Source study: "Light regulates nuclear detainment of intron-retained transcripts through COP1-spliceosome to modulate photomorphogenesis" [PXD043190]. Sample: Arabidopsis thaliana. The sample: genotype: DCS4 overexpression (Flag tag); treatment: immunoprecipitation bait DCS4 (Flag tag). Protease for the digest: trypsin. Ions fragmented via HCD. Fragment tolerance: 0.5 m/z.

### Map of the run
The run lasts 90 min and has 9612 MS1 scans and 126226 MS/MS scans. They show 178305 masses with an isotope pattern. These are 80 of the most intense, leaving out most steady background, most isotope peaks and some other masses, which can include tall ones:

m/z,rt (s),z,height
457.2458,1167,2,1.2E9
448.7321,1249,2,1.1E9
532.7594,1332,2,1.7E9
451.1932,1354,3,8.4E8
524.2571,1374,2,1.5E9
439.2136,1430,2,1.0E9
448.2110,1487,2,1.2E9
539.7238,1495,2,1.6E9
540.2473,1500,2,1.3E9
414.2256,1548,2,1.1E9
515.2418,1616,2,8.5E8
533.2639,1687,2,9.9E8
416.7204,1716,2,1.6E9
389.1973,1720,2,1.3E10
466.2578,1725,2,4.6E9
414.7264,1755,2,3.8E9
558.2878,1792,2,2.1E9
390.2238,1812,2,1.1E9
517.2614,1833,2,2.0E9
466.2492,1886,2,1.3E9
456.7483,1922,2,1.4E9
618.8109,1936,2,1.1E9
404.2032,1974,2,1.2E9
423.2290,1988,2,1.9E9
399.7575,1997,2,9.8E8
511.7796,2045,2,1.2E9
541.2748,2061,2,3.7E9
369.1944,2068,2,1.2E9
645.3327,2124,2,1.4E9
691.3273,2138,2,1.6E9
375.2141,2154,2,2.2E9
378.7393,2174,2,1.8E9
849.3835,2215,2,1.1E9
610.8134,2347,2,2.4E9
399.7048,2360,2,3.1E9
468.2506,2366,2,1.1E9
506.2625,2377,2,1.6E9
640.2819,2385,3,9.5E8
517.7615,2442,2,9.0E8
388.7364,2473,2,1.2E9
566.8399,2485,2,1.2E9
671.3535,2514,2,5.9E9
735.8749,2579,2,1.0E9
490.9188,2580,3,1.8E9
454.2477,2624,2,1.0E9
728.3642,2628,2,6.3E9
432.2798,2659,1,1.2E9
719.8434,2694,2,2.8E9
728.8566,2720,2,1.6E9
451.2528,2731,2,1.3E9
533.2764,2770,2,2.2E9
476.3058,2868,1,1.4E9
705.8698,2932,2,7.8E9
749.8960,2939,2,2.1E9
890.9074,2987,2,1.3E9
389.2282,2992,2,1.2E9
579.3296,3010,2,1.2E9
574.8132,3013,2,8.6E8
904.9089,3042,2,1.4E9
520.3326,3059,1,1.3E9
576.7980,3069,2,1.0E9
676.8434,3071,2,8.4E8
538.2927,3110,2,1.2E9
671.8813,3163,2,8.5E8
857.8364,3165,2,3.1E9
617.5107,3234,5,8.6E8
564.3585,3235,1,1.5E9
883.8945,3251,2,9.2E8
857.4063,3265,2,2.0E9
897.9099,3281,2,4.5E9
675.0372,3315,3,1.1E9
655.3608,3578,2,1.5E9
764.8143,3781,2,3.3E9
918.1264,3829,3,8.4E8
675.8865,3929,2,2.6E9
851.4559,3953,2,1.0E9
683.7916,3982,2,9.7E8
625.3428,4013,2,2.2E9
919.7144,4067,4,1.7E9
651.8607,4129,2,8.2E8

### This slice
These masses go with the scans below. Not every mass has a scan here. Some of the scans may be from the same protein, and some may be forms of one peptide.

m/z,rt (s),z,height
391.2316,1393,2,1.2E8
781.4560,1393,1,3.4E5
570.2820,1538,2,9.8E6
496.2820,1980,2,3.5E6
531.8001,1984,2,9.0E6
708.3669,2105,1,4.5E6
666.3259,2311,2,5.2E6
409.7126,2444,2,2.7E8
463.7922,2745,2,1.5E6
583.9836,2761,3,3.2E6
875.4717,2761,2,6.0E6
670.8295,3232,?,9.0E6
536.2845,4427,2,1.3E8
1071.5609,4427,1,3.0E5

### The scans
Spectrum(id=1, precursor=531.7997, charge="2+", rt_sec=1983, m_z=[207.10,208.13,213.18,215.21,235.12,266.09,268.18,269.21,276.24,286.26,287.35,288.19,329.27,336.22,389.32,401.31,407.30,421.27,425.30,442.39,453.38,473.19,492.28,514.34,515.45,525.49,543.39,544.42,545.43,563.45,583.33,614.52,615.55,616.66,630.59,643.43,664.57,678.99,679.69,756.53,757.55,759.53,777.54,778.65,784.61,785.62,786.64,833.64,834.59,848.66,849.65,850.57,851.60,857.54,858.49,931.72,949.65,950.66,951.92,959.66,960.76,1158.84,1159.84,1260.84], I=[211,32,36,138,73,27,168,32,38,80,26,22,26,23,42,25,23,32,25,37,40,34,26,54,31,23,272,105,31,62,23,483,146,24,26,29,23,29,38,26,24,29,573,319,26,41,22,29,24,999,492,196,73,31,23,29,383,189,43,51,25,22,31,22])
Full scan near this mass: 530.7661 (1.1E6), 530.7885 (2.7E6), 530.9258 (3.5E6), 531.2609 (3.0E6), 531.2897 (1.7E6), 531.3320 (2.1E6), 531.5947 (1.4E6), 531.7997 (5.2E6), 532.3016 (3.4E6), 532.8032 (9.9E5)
Assignment: ITAYATRPVA [0.99]
From: ATP-dependent RNA helicase DEAH11, chloroplastic (At4g01020, P0CE10) (or a close relative)
Fragment ions: b2 at 215.21; b3-H2O or y3-H2O at 268.18; y3 or b3 at 286.26; a4 at 421.27; y4 at 442.39; y5-H2O at 525.49; y5 at 543.39; y5 iso1 at 544.42; y6 at 614.52; y6 iso1 at 615.55; y7 at 777.54; y7 iso1 at 778.65; y8 at 848.66; y8 iso1 at 849.65; b8-NH3 at 857.54; y9 at 949.65; y9 iso1 at 950.66

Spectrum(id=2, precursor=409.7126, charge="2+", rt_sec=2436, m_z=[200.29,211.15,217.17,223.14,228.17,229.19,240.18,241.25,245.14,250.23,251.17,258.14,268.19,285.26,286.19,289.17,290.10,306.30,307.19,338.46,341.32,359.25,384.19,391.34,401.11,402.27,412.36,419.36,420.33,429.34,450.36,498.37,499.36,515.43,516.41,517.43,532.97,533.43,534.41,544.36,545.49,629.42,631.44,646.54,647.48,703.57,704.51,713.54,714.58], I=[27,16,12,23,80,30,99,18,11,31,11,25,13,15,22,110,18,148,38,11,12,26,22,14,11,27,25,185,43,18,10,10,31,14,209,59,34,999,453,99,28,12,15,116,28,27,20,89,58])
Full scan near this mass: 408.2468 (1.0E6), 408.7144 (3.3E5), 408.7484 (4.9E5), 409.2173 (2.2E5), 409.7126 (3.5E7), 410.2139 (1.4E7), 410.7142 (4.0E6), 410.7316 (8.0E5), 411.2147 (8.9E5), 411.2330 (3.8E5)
Assignment: DGINLMR [0.98]
From: ATP-dependent RNA helicase DEAH11, chloroplastic (At4g01020, P0CE10) (or a close relative)
Fragment ions: b3 at 286.19; y2-NH3 at 289.17; y2 at 306.30; y3-NH3 at 402.27; y3 at 419.36; y3 iso1 at 420.33; y4-NH3 at 516.41; y4-NH3 iso1 at 517.43; y4 at 533.43; y4 iso1 at 534.41; y5 at 646.54; y5 iso1 at 647.48; y6 at 703.57

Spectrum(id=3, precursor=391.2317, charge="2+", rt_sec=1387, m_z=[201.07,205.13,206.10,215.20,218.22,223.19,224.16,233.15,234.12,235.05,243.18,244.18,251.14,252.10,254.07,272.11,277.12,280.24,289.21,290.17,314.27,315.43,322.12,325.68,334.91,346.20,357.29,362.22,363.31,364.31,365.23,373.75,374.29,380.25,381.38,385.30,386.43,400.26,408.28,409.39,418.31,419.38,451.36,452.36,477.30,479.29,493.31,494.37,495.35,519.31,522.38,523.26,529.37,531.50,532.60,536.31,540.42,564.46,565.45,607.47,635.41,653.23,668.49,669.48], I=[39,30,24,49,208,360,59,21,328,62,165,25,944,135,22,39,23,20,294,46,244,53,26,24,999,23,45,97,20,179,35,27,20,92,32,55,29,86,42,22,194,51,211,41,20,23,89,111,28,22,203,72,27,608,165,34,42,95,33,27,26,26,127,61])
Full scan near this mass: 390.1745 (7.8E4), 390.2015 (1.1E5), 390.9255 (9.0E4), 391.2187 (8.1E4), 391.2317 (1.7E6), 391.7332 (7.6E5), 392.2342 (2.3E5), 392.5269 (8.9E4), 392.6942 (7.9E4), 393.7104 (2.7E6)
Assignment: LHLEAAK [0.99]
From: ATP-dependent RNA helicase DEAH11, chloroplastic (At4g01020, P0CE10)
Fragment ions: y2 at 218.22; a2 at 223.19; b2-H2O at 233.15; b2 at 251.14; y3 at 289.21; y6++ at 334.91; b3-H2O at 346.20; b3 at 364.31; b3 iso1 at 365.23; y4-H2O at 400.26; y4 at 418.31; y4 iso1 at 419.38; b4 at 493.31; y5 at 531.50; y5 iso1 at 532.60; b5 at 564.46; b5 iso1 at 565.45; b6 at 635.41; y6 at 668.49; y6 iso1 at 669.48

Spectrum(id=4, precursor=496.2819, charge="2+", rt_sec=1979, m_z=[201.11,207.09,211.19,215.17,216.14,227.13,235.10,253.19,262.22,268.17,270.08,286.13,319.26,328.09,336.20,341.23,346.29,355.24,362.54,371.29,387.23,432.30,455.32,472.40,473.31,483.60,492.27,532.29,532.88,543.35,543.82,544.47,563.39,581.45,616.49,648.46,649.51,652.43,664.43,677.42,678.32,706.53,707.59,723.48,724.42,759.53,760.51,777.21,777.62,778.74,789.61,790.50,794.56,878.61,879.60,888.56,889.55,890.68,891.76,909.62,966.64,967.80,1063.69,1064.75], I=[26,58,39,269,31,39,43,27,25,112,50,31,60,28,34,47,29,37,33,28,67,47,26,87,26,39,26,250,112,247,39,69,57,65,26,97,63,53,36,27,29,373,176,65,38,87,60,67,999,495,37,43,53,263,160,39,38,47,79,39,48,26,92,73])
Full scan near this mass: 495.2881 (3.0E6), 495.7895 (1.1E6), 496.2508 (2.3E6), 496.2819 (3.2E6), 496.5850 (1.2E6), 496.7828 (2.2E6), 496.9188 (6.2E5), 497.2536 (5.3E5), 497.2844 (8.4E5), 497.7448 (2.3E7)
Compared with scan 1, the neutral mass is about 71.04 Da lighter. Moved by the same mass: that scan's y4 to 371.29 (y3 here), y5 to 472.40 (y4 here), y6 to 543.35 (y5 here), y7 to 706.53 (y6 here), y8 to 777.62 (y7 here).
Assignment: ITAYATRPV [0.99]
From: ATP-dependent RNA helicase DEAH11, chloroplastic (At4g01020, P0CE10) (or a close relative)
Fragment ions: y2 or b2 at 215.17; b3-H2O at 268.17; b3 at 286.13; y3 at 371.29; y4-NH3 at 455.32; y4 at 472.40; y4 iso1 at 473.31; y5 at 543.35; y6 at 706.53; y6 iso1 at 707.59; b7-H2O or y7-H2O at 759.53; y7 at 777.62; y7 iso1 at 778.74; y8 at 878.61; y8 iso1 at 879.60

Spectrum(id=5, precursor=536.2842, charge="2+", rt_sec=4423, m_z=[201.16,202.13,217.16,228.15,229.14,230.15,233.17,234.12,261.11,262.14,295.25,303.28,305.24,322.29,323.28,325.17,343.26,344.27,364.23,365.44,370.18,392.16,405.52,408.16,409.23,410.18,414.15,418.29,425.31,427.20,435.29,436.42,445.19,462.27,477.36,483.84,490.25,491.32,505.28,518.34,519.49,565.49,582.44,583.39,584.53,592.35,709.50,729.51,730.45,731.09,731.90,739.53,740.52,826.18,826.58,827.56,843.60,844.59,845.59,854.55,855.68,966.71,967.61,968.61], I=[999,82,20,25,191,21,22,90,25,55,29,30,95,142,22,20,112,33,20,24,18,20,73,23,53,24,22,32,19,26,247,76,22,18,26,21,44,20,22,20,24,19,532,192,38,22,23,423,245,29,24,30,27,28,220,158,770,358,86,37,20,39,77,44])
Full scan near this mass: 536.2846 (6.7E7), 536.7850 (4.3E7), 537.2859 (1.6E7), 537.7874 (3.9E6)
Assignment: DLNFFIFR [0.99]
From: ATP-dependent RNA helicase DEAH11, chloroplastic (At4g01020, P0CE10) (or a close relative)
Fragment ions: a2 at 201.16; b2 at 229.14; y2-NH3 at 305.24; y2 at 322.29; b3 at 343.26; y5++ at 365.44; y3-NH3 at 418.29; y3 at 435.29; y3 iso1 at 436.42; b4 at 490.25; b4 iso1 at 491.32; y4 at 582.44; y4 iso1 at 583.39; y5 at 729.51; y5 iso1 at 730.45; y6-NH3 at 826.58; y6 at 843.60; y6 iso1 at 844.59

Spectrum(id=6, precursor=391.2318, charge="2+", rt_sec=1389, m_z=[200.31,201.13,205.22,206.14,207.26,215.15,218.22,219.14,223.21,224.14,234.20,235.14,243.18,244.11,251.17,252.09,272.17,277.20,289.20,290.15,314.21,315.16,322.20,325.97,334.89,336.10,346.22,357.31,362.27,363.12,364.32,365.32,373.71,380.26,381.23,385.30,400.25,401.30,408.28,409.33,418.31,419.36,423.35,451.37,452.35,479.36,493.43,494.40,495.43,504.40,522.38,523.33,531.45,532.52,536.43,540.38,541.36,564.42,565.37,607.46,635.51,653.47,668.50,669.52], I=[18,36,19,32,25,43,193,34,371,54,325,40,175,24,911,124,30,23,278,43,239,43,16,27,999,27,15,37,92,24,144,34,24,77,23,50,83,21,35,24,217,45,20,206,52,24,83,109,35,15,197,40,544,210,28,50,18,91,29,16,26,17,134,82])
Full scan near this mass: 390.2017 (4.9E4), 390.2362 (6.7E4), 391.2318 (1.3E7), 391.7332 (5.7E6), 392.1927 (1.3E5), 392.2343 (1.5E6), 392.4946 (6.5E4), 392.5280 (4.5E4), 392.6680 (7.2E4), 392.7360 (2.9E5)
Same precursor as scan 3 and at about the same time. Recurring here: that scan's b5, b6, y2, y3, y4, y5, y6 and y6++.
Assignment: LHLEAAK [0.99]
From: ATP-dependent RNA helicase DEAH11, chloroplastic (At4g01020, P0CE10)
Fragment ions: y2 at 218.22; a2 at 223.21; b2 at 251.17; y3 at 289.20; y6++ at 334.89; b3 at 364.32; b3 iso1 at 365.32; y4-H2O at 400.25; y4 at 418.31; y4 iso1 at 419.36; b4 at 493.43; y5 at 531.45; y5 iso1 at 532.52; a5 at 536.43; b5 at 564.42; b5 iso1 at 565.37; b6 at 635.51; y6 at 668.50

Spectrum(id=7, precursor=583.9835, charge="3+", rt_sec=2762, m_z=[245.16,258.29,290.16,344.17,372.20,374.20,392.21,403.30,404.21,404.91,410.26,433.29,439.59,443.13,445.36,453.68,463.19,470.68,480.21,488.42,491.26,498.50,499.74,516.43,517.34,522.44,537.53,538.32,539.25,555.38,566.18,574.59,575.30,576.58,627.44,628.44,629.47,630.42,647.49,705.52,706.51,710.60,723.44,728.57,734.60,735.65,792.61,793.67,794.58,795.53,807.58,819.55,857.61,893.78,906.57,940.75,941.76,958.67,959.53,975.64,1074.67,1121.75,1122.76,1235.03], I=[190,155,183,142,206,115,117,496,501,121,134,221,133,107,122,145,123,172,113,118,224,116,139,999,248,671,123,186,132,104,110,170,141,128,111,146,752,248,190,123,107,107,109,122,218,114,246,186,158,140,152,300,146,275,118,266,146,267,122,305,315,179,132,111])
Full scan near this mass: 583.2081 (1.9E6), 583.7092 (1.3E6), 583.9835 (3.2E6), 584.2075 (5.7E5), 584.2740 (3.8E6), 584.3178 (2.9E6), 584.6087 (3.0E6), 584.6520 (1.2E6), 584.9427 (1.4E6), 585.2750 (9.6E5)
Assignment: KIQQETETYILLDR [0.99]
From: ATP-dependent RNA helicase DEAH11, chloroplastic (At4g01020, P0CE10) (or a close relative)
Fragment ions: y2 at 290.16; y3 at 403.30; b8++ at 480.21; b4 at 498.50; y4 at 516.43; y4 iso1 at 517.34; b5 at 627.44; y5 at 629.47; y5 iso1 at 630.42; b6 at 728.57; y6 at 792.61; b7 at 857.61; y7 at 893.78; b8 at 958.67; b8 iso1 at 959.53; b9 at 1121.75; b9 iso1 at 1122.76

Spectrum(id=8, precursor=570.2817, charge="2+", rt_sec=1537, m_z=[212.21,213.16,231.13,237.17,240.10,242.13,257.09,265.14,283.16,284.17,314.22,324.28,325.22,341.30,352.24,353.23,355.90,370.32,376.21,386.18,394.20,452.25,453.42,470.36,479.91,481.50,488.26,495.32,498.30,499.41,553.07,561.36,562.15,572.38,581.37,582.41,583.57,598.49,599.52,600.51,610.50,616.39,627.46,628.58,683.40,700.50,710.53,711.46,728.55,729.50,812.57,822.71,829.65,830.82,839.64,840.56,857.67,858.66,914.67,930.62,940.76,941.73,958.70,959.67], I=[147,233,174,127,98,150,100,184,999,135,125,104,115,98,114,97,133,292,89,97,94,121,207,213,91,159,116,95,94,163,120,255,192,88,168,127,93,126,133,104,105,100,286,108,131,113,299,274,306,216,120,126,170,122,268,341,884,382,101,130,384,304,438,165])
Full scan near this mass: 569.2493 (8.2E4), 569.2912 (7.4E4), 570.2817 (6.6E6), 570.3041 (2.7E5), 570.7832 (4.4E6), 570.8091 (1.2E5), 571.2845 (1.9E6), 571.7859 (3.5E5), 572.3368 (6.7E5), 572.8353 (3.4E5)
Relative to scan 7, the neutral mass is about 610.38 Da lighter. Shared peaks include scan 7's b4, b5, b6, b7 and b8. Shifted by that mass: that scan's y7 to 283.16 (y2 here).
Assignment: KIQQETETY [0.99]
From: ATP-dependent RNA helicase DEAH11, chloroplastic (At4g01020, P0CE10) (or a close relative)
Fragment ions: b2 at 242.13; y2 at 283.16; b3-H2O at 352.24; b3 at 370.32; b4 at 498.30; precursor-H2O++ at 561.36; b5-NH3 at 610.50; b5 at 627.46; b5 iso1 at 628.58; b6-H2O at 710.53; b6 at 728.55; b7-H2O at 839.64; b7-NH3 at 840.56; b7 at 857.67; b7 iso1 at 858.66; b8 at 958.70; b8 iso1 at 959.67

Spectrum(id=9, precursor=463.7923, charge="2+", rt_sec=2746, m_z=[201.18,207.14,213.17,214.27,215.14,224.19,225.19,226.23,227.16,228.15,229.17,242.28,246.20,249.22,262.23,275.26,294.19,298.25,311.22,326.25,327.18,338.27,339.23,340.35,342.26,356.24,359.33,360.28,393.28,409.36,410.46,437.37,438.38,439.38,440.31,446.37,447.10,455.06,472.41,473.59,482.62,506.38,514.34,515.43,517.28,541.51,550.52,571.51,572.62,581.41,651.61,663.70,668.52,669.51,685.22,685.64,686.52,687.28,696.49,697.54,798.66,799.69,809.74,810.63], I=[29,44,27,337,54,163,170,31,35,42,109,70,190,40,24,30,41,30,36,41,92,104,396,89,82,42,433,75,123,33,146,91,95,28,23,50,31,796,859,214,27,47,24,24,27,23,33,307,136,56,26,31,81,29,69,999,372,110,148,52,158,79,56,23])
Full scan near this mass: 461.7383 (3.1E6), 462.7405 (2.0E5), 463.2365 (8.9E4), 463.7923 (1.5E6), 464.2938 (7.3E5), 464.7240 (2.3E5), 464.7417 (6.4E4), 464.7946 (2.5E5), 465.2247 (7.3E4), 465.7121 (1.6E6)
Assignment: QLNVLLAR [0.99]
From: ATP-dependent RNA helicase DEAH11, chloroplastic (At4g01020, P0CE10) (or a close relative)
Fragment ions: a2 at 214.27; b2-H2O at 224.19; b2-NH3 at 225.19; y2-NH3 at 229.17; b2 at 242.28; y2 at 246.20; b3-H2O at 338.27; b3-NH3 at 339.23; y3-NH3 at 342.26; b3 at 356.24; y3 at 359.33; y3 iso1 at 360.28; b4-H2O at 437.37; b4-NH3 at 438.38; b4-NH3 iso1 at 439.38; precursor-H2O++ at 455.06; y4 at 472.41; y4 iso1 at 473.59; y5 at 571.51; y5 iso1 at 572.62; y6-NH3 at 668.52; y6-NH3 iso1 at 669.51; y6 at 685.64; y6 iso1 at 686.52; y7 at 798.66; y7 iso1 at 799.69

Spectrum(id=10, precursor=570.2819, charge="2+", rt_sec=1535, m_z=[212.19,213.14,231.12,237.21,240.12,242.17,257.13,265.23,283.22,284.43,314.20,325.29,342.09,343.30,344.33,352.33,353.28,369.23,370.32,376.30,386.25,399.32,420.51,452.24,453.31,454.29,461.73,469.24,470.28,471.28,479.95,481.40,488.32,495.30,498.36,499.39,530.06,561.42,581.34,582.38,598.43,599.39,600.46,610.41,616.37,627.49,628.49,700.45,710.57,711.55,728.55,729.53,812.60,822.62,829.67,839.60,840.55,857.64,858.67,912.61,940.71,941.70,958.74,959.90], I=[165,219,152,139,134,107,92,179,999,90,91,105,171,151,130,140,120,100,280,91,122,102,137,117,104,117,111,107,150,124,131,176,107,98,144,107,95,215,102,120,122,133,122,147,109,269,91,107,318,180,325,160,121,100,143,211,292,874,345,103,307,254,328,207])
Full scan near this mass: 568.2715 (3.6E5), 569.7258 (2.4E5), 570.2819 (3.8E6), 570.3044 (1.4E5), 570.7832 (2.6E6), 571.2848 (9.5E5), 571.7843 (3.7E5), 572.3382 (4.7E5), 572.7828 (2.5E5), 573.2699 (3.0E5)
The same precursor as scan 8 and at about the same time. The peaks in common include scan 8's b2, b3, b4, b5, b6, b7, b8 and y2.
Assignment: KIQQETETY [0.99]
From: ATP-dependent RNA helicase DEAH11, chloroplastic (At4g01020, P0CE10) (or a close relative)
Fragment ions: b2 at 242.17; y2-H2O at 265.23; y2 at 283.22; b3-H2O at 352.33; b3 at 370.32; b4-NH3 at 481.40; y4-H2O at 495.30; b4 at 498.36; precursor-H2O++ at 561.42; b5-NH3 at 610.41; b5 at 627.49; b5 iso1 at 628.49; b6-H2O at 710.57; b6-H2O iso1 at 711.55; b6 at 728.55; b6 iso1 at 729.53; b7-H2O at 839.60; b7-NH3 at 840.55; b7 at 857.64; b7 iso1 at 858.67; b8 at 958.74; b8 iso1 at 959.90

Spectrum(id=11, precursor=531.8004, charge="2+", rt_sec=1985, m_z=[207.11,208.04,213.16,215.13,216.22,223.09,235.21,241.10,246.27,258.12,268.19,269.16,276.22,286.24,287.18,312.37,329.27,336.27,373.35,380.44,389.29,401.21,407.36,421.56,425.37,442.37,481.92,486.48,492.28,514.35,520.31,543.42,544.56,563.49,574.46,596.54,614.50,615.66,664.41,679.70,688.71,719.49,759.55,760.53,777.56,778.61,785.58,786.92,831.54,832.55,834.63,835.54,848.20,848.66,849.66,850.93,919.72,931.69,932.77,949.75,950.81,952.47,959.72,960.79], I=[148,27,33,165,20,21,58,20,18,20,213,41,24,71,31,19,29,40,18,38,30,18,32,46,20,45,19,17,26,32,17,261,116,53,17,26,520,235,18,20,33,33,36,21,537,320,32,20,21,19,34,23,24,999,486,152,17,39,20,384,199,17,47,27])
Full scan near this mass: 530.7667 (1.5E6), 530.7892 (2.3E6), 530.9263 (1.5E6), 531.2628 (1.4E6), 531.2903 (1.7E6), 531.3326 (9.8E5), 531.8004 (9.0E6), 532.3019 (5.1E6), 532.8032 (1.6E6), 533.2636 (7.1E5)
Same precursor as scan 1 and at about the same time. Recurring here: scan 1's b2, y4, y5, y6, y7, y8 and y9.
Assignment: ITAYATRPVA [0.99]
From: ATP-dependent RNA helicase DEAH11, chloroplastic (At4g01020, P0CE10) (or a close relative)
Fragment ions: b2 at 215.13; b3-H2O or y3-H2O at 268.19; y4 at 442.37; y5 at 543.42; y5 iso1 at 544.56; y6-H2O at 596.54; y6 at 614.50; y6 iso1 at 615.66; y7 at 777.56; y7 iso1 at 778.61; y8-NH3 at 831.54; y8 at 848.66; y8 iso1 at 849.66; y9-H2O at 931.69; y9-H2O iso1 at 932.77; y9 at 949.75; y9 iso1 at 950.81

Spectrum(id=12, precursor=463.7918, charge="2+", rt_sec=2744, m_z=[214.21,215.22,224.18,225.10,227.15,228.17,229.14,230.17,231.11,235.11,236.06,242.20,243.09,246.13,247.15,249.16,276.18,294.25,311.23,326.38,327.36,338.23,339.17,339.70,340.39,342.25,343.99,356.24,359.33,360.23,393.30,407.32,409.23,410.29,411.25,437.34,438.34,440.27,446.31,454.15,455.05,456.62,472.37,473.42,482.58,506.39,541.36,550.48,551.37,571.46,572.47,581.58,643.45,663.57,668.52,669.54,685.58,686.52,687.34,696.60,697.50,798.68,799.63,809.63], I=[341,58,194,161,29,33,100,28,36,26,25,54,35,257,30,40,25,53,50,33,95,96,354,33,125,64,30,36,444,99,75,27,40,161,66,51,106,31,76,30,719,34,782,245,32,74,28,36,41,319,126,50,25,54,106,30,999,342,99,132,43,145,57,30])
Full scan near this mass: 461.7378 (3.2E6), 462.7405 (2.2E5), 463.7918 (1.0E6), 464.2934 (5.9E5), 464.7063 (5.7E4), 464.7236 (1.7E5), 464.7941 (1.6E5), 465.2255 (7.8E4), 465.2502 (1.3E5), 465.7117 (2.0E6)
The same precursor as scan 9 and at about the same time. Recurring here: scan 9's b2, b3, y2, y3, y4, y5, y6 and y7.
Assignment: QLNVLLAR [0.99]
From: ATP-dependent RNA helicase DEAH11, chloroplastic (At4g01020, P0CE10) (or a close relative)
Fragment ions: a2 at 214.21; b2-H2O at 224.18; y2-NH3 at 229.14; b2 at 242.20; y2 at 246.13; b3-H2O at 338.23; b3-NH3 at 339.17; y3-NH3 at 342.25; b3 at 356.24; y3 at 359.33; y3 iso1 at 360.23; b4-H2O at 437.34; b4-NH3 at 438.34; precursor-H2O++ at 455.05; y4 at 472.37; y4 iso1 at 473.42; b5-H2O at 550.48; b5-NH3 at 551.37; y5 at 571.46; y5 iso1 at 572.47; b6-H2O at 663.57; y6-NH3 at 668.52; y6-NH3 iso1 at 669.54; y6 at 685.58; y6 iso1 at 686.52; y7 at 798.68; y7 iso1 at 799.63

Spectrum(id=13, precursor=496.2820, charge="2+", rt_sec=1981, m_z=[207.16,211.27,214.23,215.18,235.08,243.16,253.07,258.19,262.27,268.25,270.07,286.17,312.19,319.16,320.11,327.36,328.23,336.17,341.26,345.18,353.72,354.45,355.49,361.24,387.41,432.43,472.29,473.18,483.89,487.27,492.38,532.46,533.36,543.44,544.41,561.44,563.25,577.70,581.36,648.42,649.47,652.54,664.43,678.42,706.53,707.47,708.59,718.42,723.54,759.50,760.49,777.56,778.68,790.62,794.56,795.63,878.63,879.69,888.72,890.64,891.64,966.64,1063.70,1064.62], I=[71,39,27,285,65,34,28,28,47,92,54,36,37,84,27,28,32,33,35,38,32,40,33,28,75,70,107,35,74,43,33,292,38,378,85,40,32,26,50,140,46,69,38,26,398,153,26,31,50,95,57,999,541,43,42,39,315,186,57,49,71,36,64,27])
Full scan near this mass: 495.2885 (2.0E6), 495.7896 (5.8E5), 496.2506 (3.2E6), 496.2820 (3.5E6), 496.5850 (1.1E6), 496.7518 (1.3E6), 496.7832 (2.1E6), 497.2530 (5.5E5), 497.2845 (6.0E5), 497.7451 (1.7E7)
The same precursor as scan 4 and at about the same time. The peaks in common include that scan's y4, y5, y6, y7 and y8.
Assignment: ITAYATRPV [0.99]
From: ATP-dependent RNA helicase DEAH11, chloroplastic (At4g01020, P0CE10) (or a close relative)
Fragment ions: y2 or b2 at 215.18; a3 at 258.19; b3-H2O at 268.25; y4 at 472.29; y4 iso1 at 473.18; a5 at 492.38; y5 at 543.44; y5 iso1 at 544.41; y6 at 706.53; y6 iso1 at 707.47; b7-H2O or y7-H2O at 759.50; y7 at 777.56; y7 iso1 at 778.68; y8 at 878.63; y8 iso1 at 879.69

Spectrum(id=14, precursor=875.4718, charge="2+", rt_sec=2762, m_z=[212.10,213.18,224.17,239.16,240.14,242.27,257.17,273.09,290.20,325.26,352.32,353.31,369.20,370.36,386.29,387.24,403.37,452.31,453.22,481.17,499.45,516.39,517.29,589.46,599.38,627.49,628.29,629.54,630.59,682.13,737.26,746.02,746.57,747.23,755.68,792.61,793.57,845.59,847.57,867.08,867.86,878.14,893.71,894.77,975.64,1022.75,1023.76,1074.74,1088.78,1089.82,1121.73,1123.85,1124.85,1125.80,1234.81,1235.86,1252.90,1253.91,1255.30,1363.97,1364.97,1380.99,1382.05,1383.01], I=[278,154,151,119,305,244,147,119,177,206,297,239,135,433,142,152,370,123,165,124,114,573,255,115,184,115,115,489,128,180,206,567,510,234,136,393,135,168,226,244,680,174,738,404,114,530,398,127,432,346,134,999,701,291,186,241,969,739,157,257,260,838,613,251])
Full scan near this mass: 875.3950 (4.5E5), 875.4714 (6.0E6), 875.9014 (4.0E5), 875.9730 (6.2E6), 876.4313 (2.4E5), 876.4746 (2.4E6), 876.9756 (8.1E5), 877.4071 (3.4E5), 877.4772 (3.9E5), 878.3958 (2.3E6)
The same neutral mass as scan 7, at another charge and at about the same time. Recurring here: that scan's b5, b9, y2, y3, y4, y5, y6 and y7.
Assignment: KIQQETETYILLDR [0.99]
From: ATP-dependent RNA helicase DEAH11, chloroplastic (At4g01020, P0CE10) (or a close relative)
Fragment ions: b2 at 242.27; y2 at 290.20; b3-H2O at 352.32; b3 at 370.36; y3-NH3 at 386.29; y3 at 403.37; y4-NH3 at 499.45; y4 at 516.39; y4 iso1 at 517.29; b5 at 627.49; y5 at 629.54; y5 iso1 at 630.59; y11-H2O++ at 682.13; y6 at 792.61; y6 iso1 at 793.57; y7 at 893.71; y7 iso1 at 894.77; y8 at 1022.75; y8 iso1 at 1023.76; b9 at 1121.73; y9 at 1123.85; y9 iso1 at 1124.85; b10 at 1234.81; y10 at 1252.90; y10 iso1 at 1253.91; y11 at 1380.99; y11 iso1 at 1382.05

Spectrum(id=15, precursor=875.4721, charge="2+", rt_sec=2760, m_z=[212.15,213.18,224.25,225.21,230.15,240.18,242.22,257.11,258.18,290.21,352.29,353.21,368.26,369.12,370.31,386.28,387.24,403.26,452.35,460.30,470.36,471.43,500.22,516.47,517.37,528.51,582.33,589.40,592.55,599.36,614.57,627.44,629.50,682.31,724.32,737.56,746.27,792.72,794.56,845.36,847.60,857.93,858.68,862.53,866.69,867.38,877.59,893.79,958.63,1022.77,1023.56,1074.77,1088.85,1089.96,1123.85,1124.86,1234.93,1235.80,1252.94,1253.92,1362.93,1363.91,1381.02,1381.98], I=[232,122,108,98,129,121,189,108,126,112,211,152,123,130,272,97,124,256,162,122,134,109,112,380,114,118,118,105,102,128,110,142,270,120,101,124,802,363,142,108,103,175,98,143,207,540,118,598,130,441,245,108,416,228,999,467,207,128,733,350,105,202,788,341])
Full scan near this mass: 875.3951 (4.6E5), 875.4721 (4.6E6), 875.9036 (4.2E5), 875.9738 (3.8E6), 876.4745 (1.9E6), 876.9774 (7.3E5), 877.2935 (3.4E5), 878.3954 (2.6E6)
Same precursor as scan 14 and at about the same time. Shared peaks include that scan's y4, y5, y6, y7, y8, y9, y10 and y11.
Assignment: KIQQETETYILLDR [0.99]
From: ATP-dependent RNA helicase DEAH11, chloroplastic (At4g01020, P0CE10) (or a close relative)
Fragment ions: b2 at 242.22; y2 at 290.21; b3 at 370.31; y3 at 403.26; y4 at 516.47; y4 iso1 at 517.37; b5 at 627.44; y5 at 629.50; y12-H2O++ at 746.27; y6 at 792.72; precursor-H2O++ at 866.69; y7 at 893.79; b8 at 958.63; y8 at 1022.77; y9 at 1123.85; y9 iso1 at 1124.86; b10 at 1234.93; b10 iso1 at 1235.80; y10 at 1252.94; y10 iso1 at 1253.92; y11-H2O at 1362.93; y11-NH3 at 1363.91; y11 at 1381.02; y11 iso1 at 1381.98

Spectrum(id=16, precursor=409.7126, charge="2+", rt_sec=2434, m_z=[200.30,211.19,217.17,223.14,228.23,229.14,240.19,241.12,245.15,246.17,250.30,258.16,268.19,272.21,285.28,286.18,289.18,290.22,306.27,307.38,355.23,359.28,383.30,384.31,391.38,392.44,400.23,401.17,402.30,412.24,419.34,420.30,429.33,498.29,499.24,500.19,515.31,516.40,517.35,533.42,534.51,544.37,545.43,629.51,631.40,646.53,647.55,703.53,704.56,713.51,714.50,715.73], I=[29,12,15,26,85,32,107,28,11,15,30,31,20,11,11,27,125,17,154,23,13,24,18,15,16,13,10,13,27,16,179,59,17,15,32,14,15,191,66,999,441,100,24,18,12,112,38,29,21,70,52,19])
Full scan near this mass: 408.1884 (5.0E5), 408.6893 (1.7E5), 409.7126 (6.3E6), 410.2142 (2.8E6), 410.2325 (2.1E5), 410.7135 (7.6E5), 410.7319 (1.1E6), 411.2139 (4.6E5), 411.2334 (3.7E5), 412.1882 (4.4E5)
Same precursor as scan 2 and at about the same time. Recurring here: scan 2's b3, y2, y3, y4, y5 and y6.
Assignment: DGINLMR [0.99]
From: ATP-dependent RNA helicase DEAH11, chloroplastic (At4g01020, P0CE10) (or a close relative)
Fragment ions: a3 at 258.16; b3 at 286.18; y2-NH3 at 289.18; y2 at 306.27; y3-NH3 at 402.30; y3 at 419.34; y3 iso1 at 420.30; y4-NH3 at 516.40; y4-NH3 iso1 at 517.35; y4 at 533.42; y4 iso1 at 534.51; y5 at 646.53; y5 iso1 at 647.55; y6 at 703.53

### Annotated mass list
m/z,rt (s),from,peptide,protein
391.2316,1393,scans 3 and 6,LHLEAAK,At4g01020
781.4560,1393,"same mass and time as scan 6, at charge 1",LHLEAAK,At4g01020
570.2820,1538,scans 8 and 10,KIQQETETY,At4g01020 (or a close relative)
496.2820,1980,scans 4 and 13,ITAYATRPV,At4g01020 (or a close relative)
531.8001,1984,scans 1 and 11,ITAYATRPVA,At4g01020 (or a close relative)
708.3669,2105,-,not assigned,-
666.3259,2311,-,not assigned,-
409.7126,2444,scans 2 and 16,DGINLMR,At4g01020 (or a close relative)
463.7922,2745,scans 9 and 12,QLNVLLAR,At4g01020 (or a close relative)
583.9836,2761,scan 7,KIQQETETYILLDR,At4g01020 (or a close relative)
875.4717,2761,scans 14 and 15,KIQQETETYILLDR,At4g01020 (or a close relative)
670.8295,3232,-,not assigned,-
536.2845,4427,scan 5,DLNFFIFR,At4g01020 (or a close relative)
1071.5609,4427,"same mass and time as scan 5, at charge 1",DLNFFIFR,At4g01020 (or a close relative)

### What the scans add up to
- Scans 1, 2, 3, 4, 5, 6, 7, 8, 9, 10, 11, 12, 13, 14, 15 and 16: 8 peptides of ATP-dependent RNA helicase DEAH11, chloroplastic (At4g01020, P0CE10). These scans cover residues 1239-1246, 1305-1311, 1353-1360, 1383-1392 and 1424-1444 of its 1787 residues. 7 of the peptides could also come from a close relative.